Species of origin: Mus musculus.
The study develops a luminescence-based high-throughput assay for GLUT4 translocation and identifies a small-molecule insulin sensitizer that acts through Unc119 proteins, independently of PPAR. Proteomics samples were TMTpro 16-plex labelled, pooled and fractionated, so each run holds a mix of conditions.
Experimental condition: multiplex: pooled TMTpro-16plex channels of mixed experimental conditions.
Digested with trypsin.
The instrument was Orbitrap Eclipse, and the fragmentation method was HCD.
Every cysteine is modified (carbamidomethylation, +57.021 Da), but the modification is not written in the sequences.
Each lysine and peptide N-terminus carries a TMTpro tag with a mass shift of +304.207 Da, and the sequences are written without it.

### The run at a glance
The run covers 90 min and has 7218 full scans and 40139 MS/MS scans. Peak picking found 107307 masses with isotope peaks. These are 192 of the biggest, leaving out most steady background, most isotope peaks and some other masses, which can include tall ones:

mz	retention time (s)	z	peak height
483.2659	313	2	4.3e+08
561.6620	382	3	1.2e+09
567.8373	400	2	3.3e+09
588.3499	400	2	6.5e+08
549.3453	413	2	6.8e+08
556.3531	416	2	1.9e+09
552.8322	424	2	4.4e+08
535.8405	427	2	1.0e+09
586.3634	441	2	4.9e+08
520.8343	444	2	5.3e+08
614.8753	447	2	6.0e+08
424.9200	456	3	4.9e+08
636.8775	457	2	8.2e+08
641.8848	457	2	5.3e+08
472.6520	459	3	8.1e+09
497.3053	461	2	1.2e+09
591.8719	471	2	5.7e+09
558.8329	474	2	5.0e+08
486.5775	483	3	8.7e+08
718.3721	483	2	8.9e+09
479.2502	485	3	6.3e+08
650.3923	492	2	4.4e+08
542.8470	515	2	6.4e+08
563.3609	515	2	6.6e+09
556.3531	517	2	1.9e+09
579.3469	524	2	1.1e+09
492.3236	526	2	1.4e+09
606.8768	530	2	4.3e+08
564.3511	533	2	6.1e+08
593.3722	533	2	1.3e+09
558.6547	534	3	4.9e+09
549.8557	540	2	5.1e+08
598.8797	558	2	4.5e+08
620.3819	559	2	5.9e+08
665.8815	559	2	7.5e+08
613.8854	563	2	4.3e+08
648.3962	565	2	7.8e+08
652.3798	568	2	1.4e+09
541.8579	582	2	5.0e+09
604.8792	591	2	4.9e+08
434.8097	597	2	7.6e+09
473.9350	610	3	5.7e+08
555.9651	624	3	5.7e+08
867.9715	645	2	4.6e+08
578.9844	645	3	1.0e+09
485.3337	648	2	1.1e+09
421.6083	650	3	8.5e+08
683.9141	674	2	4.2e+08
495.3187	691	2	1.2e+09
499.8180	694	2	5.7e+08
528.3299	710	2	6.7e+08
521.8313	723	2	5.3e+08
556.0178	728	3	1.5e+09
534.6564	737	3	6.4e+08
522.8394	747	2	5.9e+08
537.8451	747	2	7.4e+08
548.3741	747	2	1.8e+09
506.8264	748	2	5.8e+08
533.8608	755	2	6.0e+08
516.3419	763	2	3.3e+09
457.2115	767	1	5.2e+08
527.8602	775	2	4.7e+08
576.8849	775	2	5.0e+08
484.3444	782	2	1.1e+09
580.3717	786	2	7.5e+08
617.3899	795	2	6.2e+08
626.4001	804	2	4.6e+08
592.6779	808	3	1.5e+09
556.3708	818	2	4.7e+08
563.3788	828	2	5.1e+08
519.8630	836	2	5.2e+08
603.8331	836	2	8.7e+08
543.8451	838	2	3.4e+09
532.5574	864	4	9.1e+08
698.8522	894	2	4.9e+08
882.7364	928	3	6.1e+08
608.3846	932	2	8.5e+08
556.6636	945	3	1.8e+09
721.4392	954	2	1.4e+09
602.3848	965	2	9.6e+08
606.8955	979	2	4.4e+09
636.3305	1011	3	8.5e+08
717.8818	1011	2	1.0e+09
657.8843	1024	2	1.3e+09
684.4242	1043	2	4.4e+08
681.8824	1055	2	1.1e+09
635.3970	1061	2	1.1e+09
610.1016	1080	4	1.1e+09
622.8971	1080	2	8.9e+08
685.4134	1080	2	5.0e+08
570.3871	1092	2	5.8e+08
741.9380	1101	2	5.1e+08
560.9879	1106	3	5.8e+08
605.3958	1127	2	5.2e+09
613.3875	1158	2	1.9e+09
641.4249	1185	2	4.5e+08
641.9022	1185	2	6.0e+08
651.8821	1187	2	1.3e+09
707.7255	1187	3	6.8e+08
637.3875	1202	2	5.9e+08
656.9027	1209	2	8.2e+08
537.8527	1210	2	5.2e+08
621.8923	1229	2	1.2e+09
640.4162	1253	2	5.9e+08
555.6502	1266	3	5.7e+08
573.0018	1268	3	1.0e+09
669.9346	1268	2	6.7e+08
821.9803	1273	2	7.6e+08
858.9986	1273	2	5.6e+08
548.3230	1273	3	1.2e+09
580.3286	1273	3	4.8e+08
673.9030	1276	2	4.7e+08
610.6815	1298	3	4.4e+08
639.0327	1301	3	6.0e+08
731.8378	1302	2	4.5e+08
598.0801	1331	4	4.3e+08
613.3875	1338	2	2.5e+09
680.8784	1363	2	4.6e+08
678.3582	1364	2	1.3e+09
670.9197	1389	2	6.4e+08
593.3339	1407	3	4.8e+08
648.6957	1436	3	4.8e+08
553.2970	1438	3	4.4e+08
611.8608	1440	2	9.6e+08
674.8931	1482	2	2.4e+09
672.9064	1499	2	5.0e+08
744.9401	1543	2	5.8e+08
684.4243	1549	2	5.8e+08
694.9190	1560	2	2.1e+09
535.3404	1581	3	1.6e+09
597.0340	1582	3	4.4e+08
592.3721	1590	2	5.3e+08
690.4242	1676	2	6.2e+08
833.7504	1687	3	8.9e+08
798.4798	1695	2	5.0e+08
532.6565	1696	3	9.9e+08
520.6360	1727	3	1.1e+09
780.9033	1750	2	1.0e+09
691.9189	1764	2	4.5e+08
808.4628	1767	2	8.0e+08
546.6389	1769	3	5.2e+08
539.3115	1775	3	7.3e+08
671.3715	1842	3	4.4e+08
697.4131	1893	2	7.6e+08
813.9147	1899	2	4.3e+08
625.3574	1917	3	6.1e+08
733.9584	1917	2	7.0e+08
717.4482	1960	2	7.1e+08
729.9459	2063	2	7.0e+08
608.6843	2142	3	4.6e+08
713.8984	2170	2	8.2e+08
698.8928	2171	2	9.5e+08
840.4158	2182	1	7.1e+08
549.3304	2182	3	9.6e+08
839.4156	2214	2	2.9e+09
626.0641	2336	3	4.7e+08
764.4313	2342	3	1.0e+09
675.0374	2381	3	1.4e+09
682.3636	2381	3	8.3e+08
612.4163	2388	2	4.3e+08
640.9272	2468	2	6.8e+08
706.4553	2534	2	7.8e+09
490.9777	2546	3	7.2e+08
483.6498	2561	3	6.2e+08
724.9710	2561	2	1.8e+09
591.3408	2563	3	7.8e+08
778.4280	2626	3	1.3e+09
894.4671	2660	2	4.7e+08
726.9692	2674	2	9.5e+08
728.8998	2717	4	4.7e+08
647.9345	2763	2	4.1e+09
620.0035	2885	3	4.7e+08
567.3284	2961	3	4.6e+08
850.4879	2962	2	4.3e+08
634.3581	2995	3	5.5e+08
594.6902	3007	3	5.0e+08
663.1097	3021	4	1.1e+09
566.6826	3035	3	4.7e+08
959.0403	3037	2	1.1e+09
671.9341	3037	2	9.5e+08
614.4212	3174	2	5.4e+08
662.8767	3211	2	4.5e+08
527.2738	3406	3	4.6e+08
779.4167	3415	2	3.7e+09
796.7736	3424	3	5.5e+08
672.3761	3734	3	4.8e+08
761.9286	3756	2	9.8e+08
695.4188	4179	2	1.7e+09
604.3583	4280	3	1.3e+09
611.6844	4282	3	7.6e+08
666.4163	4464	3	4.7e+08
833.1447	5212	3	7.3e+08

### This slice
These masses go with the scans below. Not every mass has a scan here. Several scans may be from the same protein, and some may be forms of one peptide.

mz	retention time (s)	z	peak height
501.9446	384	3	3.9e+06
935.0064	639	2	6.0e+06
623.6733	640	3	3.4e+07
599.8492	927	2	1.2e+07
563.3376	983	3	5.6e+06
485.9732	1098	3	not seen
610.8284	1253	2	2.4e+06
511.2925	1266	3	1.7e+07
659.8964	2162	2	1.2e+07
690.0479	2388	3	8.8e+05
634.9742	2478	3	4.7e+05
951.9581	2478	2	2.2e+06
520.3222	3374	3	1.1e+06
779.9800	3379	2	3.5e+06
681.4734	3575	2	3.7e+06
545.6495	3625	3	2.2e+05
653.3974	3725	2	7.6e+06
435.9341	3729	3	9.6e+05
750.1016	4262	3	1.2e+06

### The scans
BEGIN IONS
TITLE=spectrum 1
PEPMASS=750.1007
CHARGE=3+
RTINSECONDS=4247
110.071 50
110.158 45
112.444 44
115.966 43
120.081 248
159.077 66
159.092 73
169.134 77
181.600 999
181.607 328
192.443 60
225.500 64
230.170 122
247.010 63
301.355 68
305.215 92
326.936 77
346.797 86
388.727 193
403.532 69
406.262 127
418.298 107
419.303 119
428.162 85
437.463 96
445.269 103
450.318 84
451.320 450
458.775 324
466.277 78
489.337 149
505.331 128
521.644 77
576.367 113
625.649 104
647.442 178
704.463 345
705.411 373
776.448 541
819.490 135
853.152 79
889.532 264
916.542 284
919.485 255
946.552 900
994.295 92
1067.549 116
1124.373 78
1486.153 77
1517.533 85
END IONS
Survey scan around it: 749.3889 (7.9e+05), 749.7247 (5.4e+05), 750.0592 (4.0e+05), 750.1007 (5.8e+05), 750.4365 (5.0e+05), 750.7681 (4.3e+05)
First choice: TVAEALGILCPN(deam)GPVK (prob. 0.90)
Fragment matches: 305.22: cleaved tag, 406.26: b1, 451.32: y1, 458.78: y6 2+, 505.33: b2, 576.37: b3, 647.44: y3, 704.46: y4, 705.41: b4, 776.45: b5, 819.49: y5, 889.53: b6, 916.54: y6, 946.55: b7

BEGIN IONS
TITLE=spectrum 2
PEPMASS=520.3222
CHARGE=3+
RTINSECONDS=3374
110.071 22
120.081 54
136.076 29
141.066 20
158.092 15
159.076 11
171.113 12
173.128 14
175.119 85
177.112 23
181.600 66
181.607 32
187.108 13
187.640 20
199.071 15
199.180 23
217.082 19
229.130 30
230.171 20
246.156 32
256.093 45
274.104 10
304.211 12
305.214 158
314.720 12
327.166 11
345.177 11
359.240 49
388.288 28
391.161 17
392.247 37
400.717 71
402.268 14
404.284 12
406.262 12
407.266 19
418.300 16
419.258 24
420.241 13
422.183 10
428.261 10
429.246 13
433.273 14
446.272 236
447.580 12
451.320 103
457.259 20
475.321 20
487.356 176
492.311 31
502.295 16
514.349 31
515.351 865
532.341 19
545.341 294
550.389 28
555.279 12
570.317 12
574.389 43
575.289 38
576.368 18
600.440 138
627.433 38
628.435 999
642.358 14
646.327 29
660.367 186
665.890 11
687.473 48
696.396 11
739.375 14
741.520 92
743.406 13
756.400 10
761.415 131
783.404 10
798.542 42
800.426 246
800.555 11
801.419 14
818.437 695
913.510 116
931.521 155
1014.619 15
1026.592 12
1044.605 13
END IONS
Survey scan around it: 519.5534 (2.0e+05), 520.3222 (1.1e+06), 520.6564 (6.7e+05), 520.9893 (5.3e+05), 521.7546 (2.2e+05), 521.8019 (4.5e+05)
First choice: PLLIGTDVSLAR (prob. 0.99)
Fragment matches: 141.07: int GT-H2O, 158.09: y1-NH3, 159.08: int GT, 171.11: int IG, 175.12: y1, 187.11: int VS, 199.07: int TD-H2O, 217.08: int TD, 229.13: y2-NH3, 246.16: y2, 256.09: int GTD-H2O, 274.10: int GTD, 305.21: cleaved tag, 359.24: y3, 400.72: y8-H2O 2+, 402.27: b1, 428.26: y4-H2O, 429.25: y4-NH3, 446.27: y4, 457.26: y9-H2O 2+, 487.36: a2, 515.35: b2, 545.34: y5, 600.44: a3, 628.44: b3, 642.36: y6-H2O, 660.37: y6, 741.52: b4, 743.41: y7-H2O, 761.42: y7, 798.54: b5, 800.43: y8-H2O, 818.44: y8, 913.51: y9-H2O, 931.52: y9, 1014.62: b7, 1026.59: y10-H2O, 1044.61: y10

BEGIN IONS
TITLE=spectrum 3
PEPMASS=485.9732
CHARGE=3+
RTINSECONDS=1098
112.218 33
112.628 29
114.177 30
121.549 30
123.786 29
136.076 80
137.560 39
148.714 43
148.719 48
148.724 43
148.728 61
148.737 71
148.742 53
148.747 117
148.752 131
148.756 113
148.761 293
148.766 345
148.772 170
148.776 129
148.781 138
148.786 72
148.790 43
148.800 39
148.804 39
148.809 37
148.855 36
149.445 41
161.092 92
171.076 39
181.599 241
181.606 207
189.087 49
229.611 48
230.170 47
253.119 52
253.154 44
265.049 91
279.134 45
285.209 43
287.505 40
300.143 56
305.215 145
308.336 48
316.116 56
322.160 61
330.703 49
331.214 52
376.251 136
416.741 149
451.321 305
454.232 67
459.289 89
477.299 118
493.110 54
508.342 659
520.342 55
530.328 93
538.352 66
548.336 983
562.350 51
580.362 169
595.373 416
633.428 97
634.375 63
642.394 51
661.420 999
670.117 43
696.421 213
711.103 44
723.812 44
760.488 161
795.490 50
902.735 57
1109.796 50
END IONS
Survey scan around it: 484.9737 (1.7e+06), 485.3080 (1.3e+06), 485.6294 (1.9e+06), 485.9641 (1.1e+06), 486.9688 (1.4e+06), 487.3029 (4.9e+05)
First choice: ATALVTSGK (prob. 0.99)
Fragment matches: 161.09: int TS-CO, 171.08: int TS-H2O, 189.09: int TS, 305.22: cleaved tag, 376.25: b1, 451.32: y1, 459.29: b2-H2O, 477.30: b2, 508.34: y2, 520.34: a3, 530.33: b3-H2O, 548.34: b3, 595.37: y3, 633.43: a4, 661.42: b4, 696.42: y4, 760.49: b5, 795.49: y5

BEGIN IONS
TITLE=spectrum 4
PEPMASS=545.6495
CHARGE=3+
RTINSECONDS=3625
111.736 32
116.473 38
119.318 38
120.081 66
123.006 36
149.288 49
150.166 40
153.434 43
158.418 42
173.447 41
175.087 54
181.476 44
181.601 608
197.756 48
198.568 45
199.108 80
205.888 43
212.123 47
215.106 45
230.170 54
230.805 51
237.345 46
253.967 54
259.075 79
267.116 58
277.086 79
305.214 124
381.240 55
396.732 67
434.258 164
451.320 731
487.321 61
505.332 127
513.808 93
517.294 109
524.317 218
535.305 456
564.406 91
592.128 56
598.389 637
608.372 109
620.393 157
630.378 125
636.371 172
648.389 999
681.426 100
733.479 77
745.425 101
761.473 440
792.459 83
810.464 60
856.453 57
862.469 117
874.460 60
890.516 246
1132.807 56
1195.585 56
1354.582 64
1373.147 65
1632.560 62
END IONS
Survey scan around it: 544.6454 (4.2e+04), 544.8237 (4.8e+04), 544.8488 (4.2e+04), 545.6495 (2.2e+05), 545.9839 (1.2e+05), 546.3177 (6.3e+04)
First choice: ETLLEM(ox)FK (prob. 0.99)
Fragment matches: 120.08: immonium F, 259.08: int EM(ox)-H2O, 277.09: int EM(ox), 305.21: cleaved tag, 434.26: b1, 451.32: y1, 517.29: b2-H2O, 524.32: prec-CH4SO 3+, 535.31: b2, 598.39: y2, 620.39: a3, 630.38: b3-H2O, 648.39: b3, 681.43: y3-CH4SO, 733.48: a4, 745.43: y3, 761.47: b4, 810.46: y4-CH4SO, 856.45: y4-H2O, 874.46: y4, 890.52: b5

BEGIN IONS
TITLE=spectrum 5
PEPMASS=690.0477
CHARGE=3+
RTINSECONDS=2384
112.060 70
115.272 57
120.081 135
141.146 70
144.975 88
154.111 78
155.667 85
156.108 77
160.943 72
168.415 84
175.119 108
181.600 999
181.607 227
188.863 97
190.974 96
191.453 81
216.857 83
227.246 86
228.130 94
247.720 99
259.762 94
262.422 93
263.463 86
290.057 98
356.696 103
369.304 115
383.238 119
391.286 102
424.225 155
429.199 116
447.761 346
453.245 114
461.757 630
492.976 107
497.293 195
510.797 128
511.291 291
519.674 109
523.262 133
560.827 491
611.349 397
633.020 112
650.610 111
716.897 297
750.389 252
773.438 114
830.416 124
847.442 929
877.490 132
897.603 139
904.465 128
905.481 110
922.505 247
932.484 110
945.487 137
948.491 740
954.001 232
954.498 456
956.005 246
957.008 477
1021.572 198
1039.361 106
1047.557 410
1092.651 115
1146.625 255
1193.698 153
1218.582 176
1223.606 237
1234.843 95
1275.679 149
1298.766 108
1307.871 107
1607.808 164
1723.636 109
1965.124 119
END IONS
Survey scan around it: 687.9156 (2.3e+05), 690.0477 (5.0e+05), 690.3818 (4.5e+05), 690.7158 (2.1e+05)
First choice: RGFQEVVTPNIFNSR (prob. 0.99)
Fragment matches: 120.08: immonium F, 175.12: y1, 424.23: y7 2+, 453.25: b5-NH3 2+, 461.76: b5 2+, 511.29: b6 2+, 523.26: y4, 560.83: b7 2+, 611.35: b8 2+, 716.90: b10 2+, 750.39: y6, 773.44: b11 2+, 830.42: y7-NH3, 847.44: y7, 905.48: b5-NH3, 922.51: b5, 948.49: y8, 1021.57: b6, 1047.56: y9, 1146.63: y10, 1275.68: y11, 1607.81: y14

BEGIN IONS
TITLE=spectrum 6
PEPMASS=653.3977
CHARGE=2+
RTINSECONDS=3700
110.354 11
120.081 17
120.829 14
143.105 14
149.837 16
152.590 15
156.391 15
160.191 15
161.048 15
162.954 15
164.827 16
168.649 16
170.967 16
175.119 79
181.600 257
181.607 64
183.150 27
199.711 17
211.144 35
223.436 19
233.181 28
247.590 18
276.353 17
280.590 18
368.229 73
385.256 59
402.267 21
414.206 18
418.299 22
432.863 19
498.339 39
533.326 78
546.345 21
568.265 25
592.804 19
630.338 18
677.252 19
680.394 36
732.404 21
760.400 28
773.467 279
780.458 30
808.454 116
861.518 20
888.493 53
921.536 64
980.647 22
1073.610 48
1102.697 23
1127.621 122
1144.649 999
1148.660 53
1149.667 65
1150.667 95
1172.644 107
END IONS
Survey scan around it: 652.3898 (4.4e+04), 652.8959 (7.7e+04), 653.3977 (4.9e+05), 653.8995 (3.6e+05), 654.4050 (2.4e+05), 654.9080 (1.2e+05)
First choice: LDFQLPIR (prob. 0.85); or LDFQLPLR (prob. 0.15)
The sequence fits with Ile and with Leu.
Fragment matches, taking the likeliest candidate: 120.08: immonium F, 175.12: y1, 368.23: y3-NH3, 385.26: y3, 418.30: b1, 498.34: y4, 533.33: b2, 680.39: b3, 773.47: y6, 780.46: a4, 808.45: b4, 888.49: y7, 921.54: b5

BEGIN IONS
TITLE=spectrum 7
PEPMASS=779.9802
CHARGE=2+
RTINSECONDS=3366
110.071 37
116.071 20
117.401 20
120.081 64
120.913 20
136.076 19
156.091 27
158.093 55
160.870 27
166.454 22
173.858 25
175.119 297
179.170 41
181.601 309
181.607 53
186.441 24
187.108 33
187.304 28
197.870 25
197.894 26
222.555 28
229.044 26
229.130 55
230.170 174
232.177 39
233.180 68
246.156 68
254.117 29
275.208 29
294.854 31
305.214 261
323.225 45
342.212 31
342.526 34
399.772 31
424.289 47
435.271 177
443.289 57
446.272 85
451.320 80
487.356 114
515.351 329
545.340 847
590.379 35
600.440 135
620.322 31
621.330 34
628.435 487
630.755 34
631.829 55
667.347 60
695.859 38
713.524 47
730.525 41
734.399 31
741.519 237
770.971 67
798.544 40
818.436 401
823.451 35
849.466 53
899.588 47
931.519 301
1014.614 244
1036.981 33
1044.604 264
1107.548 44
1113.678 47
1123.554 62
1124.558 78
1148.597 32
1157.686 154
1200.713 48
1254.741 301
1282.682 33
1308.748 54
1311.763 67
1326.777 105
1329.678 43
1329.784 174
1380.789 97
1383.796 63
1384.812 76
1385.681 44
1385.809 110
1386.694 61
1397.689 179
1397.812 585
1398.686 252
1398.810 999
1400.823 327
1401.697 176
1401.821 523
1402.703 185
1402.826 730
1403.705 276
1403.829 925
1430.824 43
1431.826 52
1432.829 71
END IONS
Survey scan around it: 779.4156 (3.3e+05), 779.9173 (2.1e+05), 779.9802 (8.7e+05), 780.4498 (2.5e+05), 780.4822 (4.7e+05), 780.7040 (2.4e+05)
Same neutral mass as scan 2, in a different charge state and at about the same time. Recurring here: scan 2's b7, y1, y2, y4, y5, y8, y9 and y10.
First choice: PLLIGTDVSLAR (prob. 0.99)
Fragment matches: 158.09: y1-NH3, 175.12: y1, 229.13: y2-NH3, 246.16: y2, 305.21: cleaved tag, 342.21: y3-NH3, 446.27: y4, 487.36: a2, 515.35: b2, 545.34: y5, 600.44: a3, 628.44: b3, 713.52: a4, 741.52: b4, 770.97: prec-H2O 2+, 798.54: b5, 818.44: y8, 899.59: b6, 931.52: y9, 1014.61: b7, 1044.60: y10, 1113.68: b8, 1157.69: y11, 1200.71: b9

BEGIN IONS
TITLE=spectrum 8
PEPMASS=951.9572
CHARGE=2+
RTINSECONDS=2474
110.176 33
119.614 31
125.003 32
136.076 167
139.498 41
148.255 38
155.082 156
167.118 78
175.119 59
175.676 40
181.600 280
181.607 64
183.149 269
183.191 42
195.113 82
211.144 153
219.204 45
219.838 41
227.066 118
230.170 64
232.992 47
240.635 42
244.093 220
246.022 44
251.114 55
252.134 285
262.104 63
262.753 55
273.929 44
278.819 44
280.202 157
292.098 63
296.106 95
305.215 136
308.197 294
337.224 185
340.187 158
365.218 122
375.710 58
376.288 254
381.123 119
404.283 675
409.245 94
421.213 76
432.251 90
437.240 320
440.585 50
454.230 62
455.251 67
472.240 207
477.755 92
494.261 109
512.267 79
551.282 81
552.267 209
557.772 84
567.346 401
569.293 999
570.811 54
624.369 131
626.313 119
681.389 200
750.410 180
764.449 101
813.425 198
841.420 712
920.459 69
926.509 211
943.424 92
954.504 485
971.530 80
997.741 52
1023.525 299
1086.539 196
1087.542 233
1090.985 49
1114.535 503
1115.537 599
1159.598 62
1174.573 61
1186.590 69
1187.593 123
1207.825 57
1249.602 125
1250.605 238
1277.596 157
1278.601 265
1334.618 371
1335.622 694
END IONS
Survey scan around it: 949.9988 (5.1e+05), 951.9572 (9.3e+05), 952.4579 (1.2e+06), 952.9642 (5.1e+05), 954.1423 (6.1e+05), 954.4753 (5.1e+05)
First choice: VYGGCLCYGPPIEN (prob. 0.99)
Fragment matches: 136.08: immonium Y, 155.08: int GP, 167.12: int PP-CO, 183.15: int PI-CO, 195.11: int PP, 211.14: int PI, 244.09: y2-H2O, 252.13: int GPP, 262.10: y2, 305.22: cleaved tag, 308.20: int PPI, 340.19: int PIE, 365.22: int GPPI, 376.29: a1, 381.12: int CYG, 404.28: b1, 437.24: int PPIE, 454.23: y4-H2O, 472.24: y4, 551.28: y5-H2O, 552.27: y5-NH3, 567.35: b2, 569.29: y5, 624.37: b3, 626.31: y6, 681.39: b4, 813.43: a5, 841.42: b5, 926.51: a6, 954.50: b6, 1086.54: a7, 1087.54: a7 isotope, 1114.54: b7, 1115.54: b7 isotope, 1249.60: a8, 1277.60: b8, 1334.62: b9

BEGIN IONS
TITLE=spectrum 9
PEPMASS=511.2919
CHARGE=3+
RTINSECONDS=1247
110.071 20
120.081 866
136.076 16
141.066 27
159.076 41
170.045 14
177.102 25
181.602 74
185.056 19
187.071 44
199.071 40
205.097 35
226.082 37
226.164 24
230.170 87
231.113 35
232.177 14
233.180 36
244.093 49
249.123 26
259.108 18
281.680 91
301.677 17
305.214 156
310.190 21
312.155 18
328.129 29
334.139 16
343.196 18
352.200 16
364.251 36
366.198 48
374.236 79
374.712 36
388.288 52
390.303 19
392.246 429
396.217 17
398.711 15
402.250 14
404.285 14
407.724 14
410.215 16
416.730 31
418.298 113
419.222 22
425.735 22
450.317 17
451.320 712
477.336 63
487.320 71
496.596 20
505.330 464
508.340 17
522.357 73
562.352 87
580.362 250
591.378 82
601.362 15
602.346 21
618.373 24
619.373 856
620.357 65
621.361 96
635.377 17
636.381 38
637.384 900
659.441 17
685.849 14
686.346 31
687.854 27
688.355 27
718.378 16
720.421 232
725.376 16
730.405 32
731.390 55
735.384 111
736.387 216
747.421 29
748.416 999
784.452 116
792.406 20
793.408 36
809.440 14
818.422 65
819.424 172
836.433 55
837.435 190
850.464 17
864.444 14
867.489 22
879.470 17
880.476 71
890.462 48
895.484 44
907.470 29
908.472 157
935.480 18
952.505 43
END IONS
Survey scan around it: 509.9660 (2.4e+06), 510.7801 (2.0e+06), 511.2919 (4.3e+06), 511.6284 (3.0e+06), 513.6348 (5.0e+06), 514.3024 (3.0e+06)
First choice: SLNEFGEK (prob. 0.99)
Fragment matches: 120.08: immonium F, 159.08: int GE-CO, 177.10: int FG-CO, 187.07: int GE, 205.10: int FG, 226.08: int NE-H2O, 226.16: y1 2+, 244.09: int NE, 281.68: y2-H2O 2+, 305.21: cleaved tag, 310.19: y3-H2O 2+, 334.14: int EFG, 364.25: a1, 392.25: b1, 451.32: y1, 477.34: a2, 487.32: b2-H2O, 505.33: b2, 562.35: y2-H2O, 580.36: y2, 591.38: a3, 601.36: b3-H2O, 602.35: b3-NH3, 619.37: b3, 620.36: y3-NH3, 637.38: y3, 720.42: a4, 730.41: b4-H2O, 731.39: b4-NH3, 748.42: b4, 784.45: y4, 867.49: a5, 895.48: b5, 935.48: b6-NH3, 952.51: b6

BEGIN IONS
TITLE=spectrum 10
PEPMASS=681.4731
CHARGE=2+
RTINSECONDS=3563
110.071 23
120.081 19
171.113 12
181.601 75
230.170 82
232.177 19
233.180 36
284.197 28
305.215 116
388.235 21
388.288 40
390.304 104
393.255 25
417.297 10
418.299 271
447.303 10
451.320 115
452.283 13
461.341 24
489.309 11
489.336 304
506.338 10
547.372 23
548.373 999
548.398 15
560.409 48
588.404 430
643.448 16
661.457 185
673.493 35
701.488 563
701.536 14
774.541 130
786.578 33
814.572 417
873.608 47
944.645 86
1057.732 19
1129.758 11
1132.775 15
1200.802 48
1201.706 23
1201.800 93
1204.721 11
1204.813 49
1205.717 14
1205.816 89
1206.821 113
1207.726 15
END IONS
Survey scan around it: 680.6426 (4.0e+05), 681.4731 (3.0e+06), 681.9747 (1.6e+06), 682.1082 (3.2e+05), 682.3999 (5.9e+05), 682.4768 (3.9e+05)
First choice: LAVLLPK (prob. 0.99)
Fragment matches: 171.11: int AV, 284.20: int AVL, 305.22: cleaved tag, 390.30: a1, 418.30: b1, 451.32: y1, 461.34: a2, 489.34: b2, 548.37: y2, 560.41: a3, 588.40: b3, 643.45: y3-H2O, 661.46: y3, 673.49: a4, 701.49: b4, 774.54: y4, 786.58: a5, 814.57: b5, 873.61: y5, 944.65: y6

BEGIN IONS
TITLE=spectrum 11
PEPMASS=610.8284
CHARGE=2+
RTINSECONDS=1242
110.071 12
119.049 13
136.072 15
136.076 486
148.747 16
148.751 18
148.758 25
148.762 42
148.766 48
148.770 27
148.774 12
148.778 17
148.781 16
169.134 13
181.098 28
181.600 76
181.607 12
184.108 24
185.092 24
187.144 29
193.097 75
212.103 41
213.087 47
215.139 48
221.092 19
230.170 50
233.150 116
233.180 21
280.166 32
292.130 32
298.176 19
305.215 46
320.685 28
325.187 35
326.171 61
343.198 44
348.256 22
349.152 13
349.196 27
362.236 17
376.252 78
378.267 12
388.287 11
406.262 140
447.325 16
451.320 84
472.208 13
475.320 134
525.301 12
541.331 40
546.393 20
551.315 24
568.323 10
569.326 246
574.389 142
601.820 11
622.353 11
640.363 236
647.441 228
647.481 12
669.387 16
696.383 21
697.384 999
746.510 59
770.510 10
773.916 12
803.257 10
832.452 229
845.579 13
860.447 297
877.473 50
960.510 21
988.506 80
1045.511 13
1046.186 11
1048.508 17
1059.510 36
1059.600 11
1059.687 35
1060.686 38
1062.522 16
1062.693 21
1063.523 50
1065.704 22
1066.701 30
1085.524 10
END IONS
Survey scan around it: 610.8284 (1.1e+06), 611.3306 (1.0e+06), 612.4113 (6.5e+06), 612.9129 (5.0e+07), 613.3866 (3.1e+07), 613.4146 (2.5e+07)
First choice: TYAGYQTL (prob. 0.95)
Fragment matches: 136.08: immonium Y, 193.10: int GY-CO, 215.14: y2-H2O, 221.09: int GY, 233.15: y2, 292.13: int YQ, 305.22: cleaved tag, 343.20: y3-H2O, 349.15: int GYQ, 378.27: a1, 406.26: b1, 541.33: a2, 551.32: b2-H2O, 569.33: b2, 601.82: prec-H2O 2+, 622.35: b3-H2O, 640.36: b3, 669.39: a4, 697.38: b4, 832.45: a5, 860.45: b5, 960.51: a6, 988.51: b6

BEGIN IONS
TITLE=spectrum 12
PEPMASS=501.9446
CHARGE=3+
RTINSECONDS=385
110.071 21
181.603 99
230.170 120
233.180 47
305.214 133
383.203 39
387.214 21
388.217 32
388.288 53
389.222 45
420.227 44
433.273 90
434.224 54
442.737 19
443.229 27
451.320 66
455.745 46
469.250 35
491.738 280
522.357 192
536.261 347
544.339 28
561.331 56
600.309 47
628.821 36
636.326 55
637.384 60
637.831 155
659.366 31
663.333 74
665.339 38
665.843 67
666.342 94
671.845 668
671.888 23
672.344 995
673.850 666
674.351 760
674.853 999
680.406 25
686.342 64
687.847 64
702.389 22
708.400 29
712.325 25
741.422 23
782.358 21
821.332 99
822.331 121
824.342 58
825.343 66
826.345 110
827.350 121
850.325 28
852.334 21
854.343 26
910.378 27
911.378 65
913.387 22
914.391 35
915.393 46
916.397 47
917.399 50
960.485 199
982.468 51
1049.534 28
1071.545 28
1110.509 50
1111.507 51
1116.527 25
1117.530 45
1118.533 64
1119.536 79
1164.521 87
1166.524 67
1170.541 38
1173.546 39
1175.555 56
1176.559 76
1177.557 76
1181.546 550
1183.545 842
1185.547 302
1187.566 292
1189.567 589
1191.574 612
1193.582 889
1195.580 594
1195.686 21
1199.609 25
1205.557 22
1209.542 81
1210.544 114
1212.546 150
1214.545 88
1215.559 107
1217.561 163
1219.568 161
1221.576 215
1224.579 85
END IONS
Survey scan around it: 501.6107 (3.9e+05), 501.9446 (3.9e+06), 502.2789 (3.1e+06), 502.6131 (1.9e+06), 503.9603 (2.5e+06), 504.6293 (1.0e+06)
First choice: QQFHDAK + a sodium ion in place of a proton (+21.982 Da) (site open) (prob. 0.40)
Fragment matches: 110.07: immonium H, 305.21: cleaved tag, 433.27: b1, 451.32: y1, 491.74: b5 2+, 522.36: y2, 561.33: b2, 659.37: y3, 680.41: a3, 708.40: b3, 982.47: b5, 1071.55: y6

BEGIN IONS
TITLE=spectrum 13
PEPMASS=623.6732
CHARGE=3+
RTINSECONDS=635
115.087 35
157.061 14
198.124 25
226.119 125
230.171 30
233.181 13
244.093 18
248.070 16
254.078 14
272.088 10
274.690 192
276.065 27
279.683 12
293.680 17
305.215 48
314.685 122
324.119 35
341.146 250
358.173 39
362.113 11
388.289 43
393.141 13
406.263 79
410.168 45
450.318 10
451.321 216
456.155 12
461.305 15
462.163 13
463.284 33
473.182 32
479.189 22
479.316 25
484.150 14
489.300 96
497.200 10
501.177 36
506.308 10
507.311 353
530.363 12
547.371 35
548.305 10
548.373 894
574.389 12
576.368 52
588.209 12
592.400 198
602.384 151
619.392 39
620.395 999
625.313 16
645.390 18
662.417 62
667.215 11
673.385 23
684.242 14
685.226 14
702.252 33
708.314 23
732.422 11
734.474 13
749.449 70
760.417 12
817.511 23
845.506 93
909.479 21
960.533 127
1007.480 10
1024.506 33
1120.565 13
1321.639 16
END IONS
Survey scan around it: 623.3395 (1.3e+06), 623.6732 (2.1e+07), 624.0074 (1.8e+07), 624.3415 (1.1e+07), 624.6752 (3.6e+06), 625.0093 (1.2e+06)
First choice: TTLPQDCSNPK (prob. 0.99)
Fragment matches: 198.12: int PQ-CO, 226.12: int PQ, 244.09: int QD, 248.07: int CS, 274.69: y2 2+, 276.07: int DC, 305.22: cleaved tag, 341.15: int PQD, 362.11: int CSN, 406.26: b1, 451.32: y1, 479.32: a2, 489.30: b2-H2O, 501.18: int PQDC, 507.31: b2, 530.36: y2-H2O, 548.37: y2, 588.21: int PQDCS, 592.40: a3, 602.38: b3-H2O, 620.40: b3, 625.31: y8 2+, 645.39: y3-NH3, 662.42: y3, 702.25: int PQDCSN, 732.42: y4-NH3, 749.45: y4, 817.51: a5, 845.51: b5, 909.48: y5, 960.53: b6, 1007.48: y6-NH3, 1024.51: y6, 1120.57: b7, 1321.64: b9

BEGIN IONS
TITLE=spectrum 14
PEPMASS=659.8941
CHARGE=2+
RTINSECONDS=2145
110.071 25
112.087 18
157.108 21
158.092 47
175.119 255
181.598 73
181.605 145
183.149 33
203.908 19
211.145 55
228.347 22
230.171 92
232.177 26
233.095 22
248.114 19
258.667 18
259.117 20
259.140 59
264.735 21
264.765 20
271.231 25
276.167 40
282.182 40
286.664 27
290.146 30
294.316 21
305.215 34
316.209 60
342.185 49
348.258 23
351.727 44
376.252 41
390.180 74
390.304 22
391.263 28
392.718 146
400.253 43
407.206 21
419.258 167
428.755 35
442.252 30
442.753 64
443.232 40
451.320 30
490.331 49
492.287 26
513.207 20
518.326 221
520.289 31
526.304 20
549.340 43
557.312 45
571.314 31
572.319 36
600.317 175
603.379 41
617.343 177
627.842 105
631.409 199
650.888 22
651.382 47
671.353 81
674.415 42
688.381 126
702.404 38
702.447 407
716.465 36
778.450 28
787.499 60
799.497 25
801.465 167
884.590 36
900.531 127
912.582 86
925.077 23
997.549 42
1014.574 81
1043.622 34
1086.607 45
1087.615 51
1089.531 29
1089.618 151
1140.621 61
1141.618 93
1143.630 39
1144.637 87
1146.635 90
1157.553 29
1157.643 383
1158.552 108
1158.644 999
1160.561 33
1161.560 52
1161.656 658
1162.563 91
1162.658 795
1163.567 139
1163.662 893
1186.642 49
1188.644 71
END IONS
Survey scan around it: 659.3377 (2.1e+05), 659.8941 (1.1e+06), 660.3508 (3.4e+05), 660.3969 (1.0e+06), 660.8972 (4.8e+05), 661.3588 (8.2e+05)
First choice: NVIAPLMTR (prob. 0.99)
Fragment matches: 112.09: immonium R-NH3, 157.11: y1-H2O, 158.09: y1-NH3, 175.12: y1, 259.14: y2-NH3, 276.17: y2, 282.18: int IAP, 305.22: cleaved tag, 342.19: int PLM, 390.18: y3-NH3, 391.26: a1, 407.21: y3, 419.26: b1, 443.23: int PLMT, 490.33: a2, 518.33: b2, 520.29: y4, 600.32: y5-NH3, 617.34: y5, 631.41: b3, 650.89: prec-H2O 2+, 651.38: prec-NH3 2+, 671.35: y6-NH3, 688.38: y6, 702.45: b4, 799.50: b5, 801.47: y7, 884.59: a6, 900.53: y8, 912.58: b6, 1043.62: b7

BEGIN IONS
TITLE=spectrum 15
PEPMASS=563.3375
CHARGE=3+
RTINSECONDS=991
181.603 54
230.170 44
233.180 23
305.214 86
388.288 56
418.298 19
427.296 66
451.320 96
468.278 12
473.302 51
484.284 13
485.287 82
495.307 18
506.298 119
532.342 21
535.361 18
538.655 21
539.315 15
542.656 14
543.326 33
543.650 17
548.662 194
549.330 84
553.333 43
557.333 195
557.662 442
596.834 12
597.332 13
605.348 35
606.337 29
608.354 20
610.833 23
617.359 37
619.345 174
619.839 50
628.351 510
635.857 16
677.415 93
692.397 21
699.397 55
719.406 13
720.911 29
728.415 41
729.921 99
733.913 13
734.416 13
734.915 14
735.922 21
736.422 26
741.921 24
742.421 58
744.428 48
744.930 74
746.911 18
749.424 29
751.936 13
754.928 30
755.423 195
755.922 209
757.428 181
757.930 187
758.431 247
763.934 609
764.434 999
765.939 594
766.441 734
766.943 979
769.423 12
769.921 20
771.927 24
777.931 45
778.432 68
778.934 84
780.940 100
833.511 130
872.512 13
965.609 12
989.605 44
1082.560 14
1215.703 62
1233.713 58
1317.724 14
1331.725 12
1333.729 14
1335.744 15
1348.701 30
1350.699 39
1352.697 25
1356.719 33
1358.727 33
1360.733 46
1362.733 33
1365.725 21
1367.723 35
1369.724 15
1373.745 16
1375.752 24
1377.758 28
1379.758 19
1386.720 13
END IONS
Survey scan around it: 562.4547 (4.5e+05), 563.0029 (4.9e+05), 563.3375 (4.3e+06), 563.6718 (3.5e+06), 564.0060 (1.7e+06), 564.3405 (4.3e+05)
First choice: not identified

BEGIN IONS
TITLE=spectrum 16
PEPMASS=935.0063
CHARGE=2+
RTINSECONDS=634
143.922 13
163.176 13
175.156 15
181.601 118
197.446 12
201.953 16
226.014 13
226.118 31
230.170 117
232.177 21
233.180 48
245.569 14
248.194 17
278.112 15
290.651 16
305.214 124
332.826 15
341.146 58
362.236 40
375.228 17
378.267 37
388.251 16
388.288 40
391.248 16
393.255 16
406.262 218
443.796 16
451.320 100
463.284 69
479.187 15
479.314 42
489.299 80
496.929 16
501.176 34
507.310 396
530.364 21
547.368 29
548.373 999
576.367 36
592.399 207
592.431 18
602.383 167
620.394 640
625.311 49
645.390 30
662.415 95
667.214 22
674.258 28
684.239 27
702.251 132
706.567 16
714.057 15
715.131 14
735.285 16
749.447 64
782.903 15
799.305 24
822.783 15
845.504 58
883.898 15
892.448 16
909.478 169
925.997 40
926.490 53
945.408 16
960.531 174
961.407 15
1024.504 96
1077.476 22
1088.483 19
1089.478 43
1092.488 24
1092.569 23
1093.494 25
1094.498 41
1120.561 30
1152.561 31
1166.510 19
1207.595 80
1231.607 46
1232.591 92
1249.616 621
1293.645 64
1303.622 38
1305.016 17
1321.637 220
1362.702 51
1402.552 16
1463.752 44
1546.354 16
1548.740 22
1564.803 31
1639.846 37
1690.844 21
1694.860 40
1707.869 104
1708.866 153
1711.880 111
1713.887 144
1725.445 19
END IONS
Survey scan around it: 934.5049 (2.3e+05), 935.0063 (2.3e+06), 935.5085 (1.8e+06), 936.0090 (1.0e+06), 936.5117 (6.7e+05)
Same neutral mass as scan 13, at another charge and at about the same time. Recurring here: that scan's b9, y1, y2, y3, y4, y5, y6 and y8 2+.
First choice: TTLPQDCSNPK (prob. 0.99)
Fragment matches: 226.12: int PQ, 305.21: cleaved tag, 341.15: int PQD, 378.27: a1, 406.26: b1, 451.32: y1, 479.31: a2, 489.30: b2-H2O, 501.18: int PQDC, 507.31: b2, 530.36: y2-H2O, 548.37: y2, 592.40: a3, 602.38: b3-H2O, 620.39: b3, 625.31: y8 2+, 645.39: y3-NH3, 662.42: y3, 702.25: int PQDCSN, 749.45: y4, 845.50: b5, 892.45: y5-NH3, 909.48: y5, 926.00: prec-H2O 2+, 926.49: prec-NH3 2+, 960.53: b6, 1024.50: y6, 1092.57: a7, 1120.56: b7, 1152.56: y7, 1207.60: b8, 1231.61: y8-H2O, 1232.59: y8-NH3, 1249.62: y8, 1293.65: a9, 1303.62: b9-H2O, 1321.64: b9, 1362.70: y9, 1463.75: y10

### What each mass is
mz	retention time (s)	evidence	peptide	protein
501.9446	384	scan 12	QQFHDAK + a sodium ion in place of a proton (+21.982 Da) (site open) (only a guess)	Tars1, if the peptide is right
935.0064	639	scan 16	TTLPQDCSNPK	Glb1
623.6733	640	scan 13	TTLPQDCSNPK	Glb1
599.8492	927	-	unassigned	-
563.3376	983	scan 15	unassigned	-
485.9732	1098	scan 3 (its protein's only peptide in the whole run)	ATALVTSGK	Ubap2 (rests on one peptide)
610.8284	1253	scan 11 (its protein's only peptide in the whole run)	TYAGYQTL	Lamp2 (or a close relative) (rests on one peptide)
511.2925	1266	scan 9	SLNEFGEK	Tars1
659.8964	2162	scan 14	NVIAPLMTR	Plod1
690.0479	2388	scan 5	RGFQEVVTPNIFNSR	Tars1
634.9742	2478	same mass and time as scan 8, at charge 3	VYGGCLCYGPPIEN	Tars1
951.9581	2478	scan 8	VYGGCLCYGPPIEN	Tars1
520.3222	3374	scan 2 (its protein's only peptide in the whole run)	PLLIGTDVSLAR	Dcaf1 (rests on one peptide)
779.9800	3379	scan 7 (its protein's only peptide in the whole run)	PLLIGTDVSLAR	Dcaf1 (rests on one peptide)
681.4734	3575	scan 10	LAVLLPK	Glb1
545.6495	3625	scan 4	ETLLEM(ox)FK	Tars1
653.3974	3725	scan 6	LDFQLPIR	Tars1 (or a close relative)
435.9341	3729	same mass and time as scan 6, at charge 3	LDFQLPIR	Tars1 (or a close relative)
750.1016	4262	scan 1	TVAEALGILCPN(deam)GPVK	Glb1

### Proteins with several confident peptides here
- Scans 1, 10, 13 and 16: 3 peptides of Beta-galactosidase (Glb1, P23780). These scans cover residues 163-169, 385-400 and 421-431 of its 647 residues.
- Scans 4, 5, 6, 8 and 9: 5 peptides of Threonine--tRNA ligase 1, cytoplasmic (Tars1, Q9D0R2). These scans cover residues 167-180, 223-230, 366-380, 521-528 and 562-569 of its 722 residues. 1 of the peptides could also come from a close relative. Scan 12 may belong here too.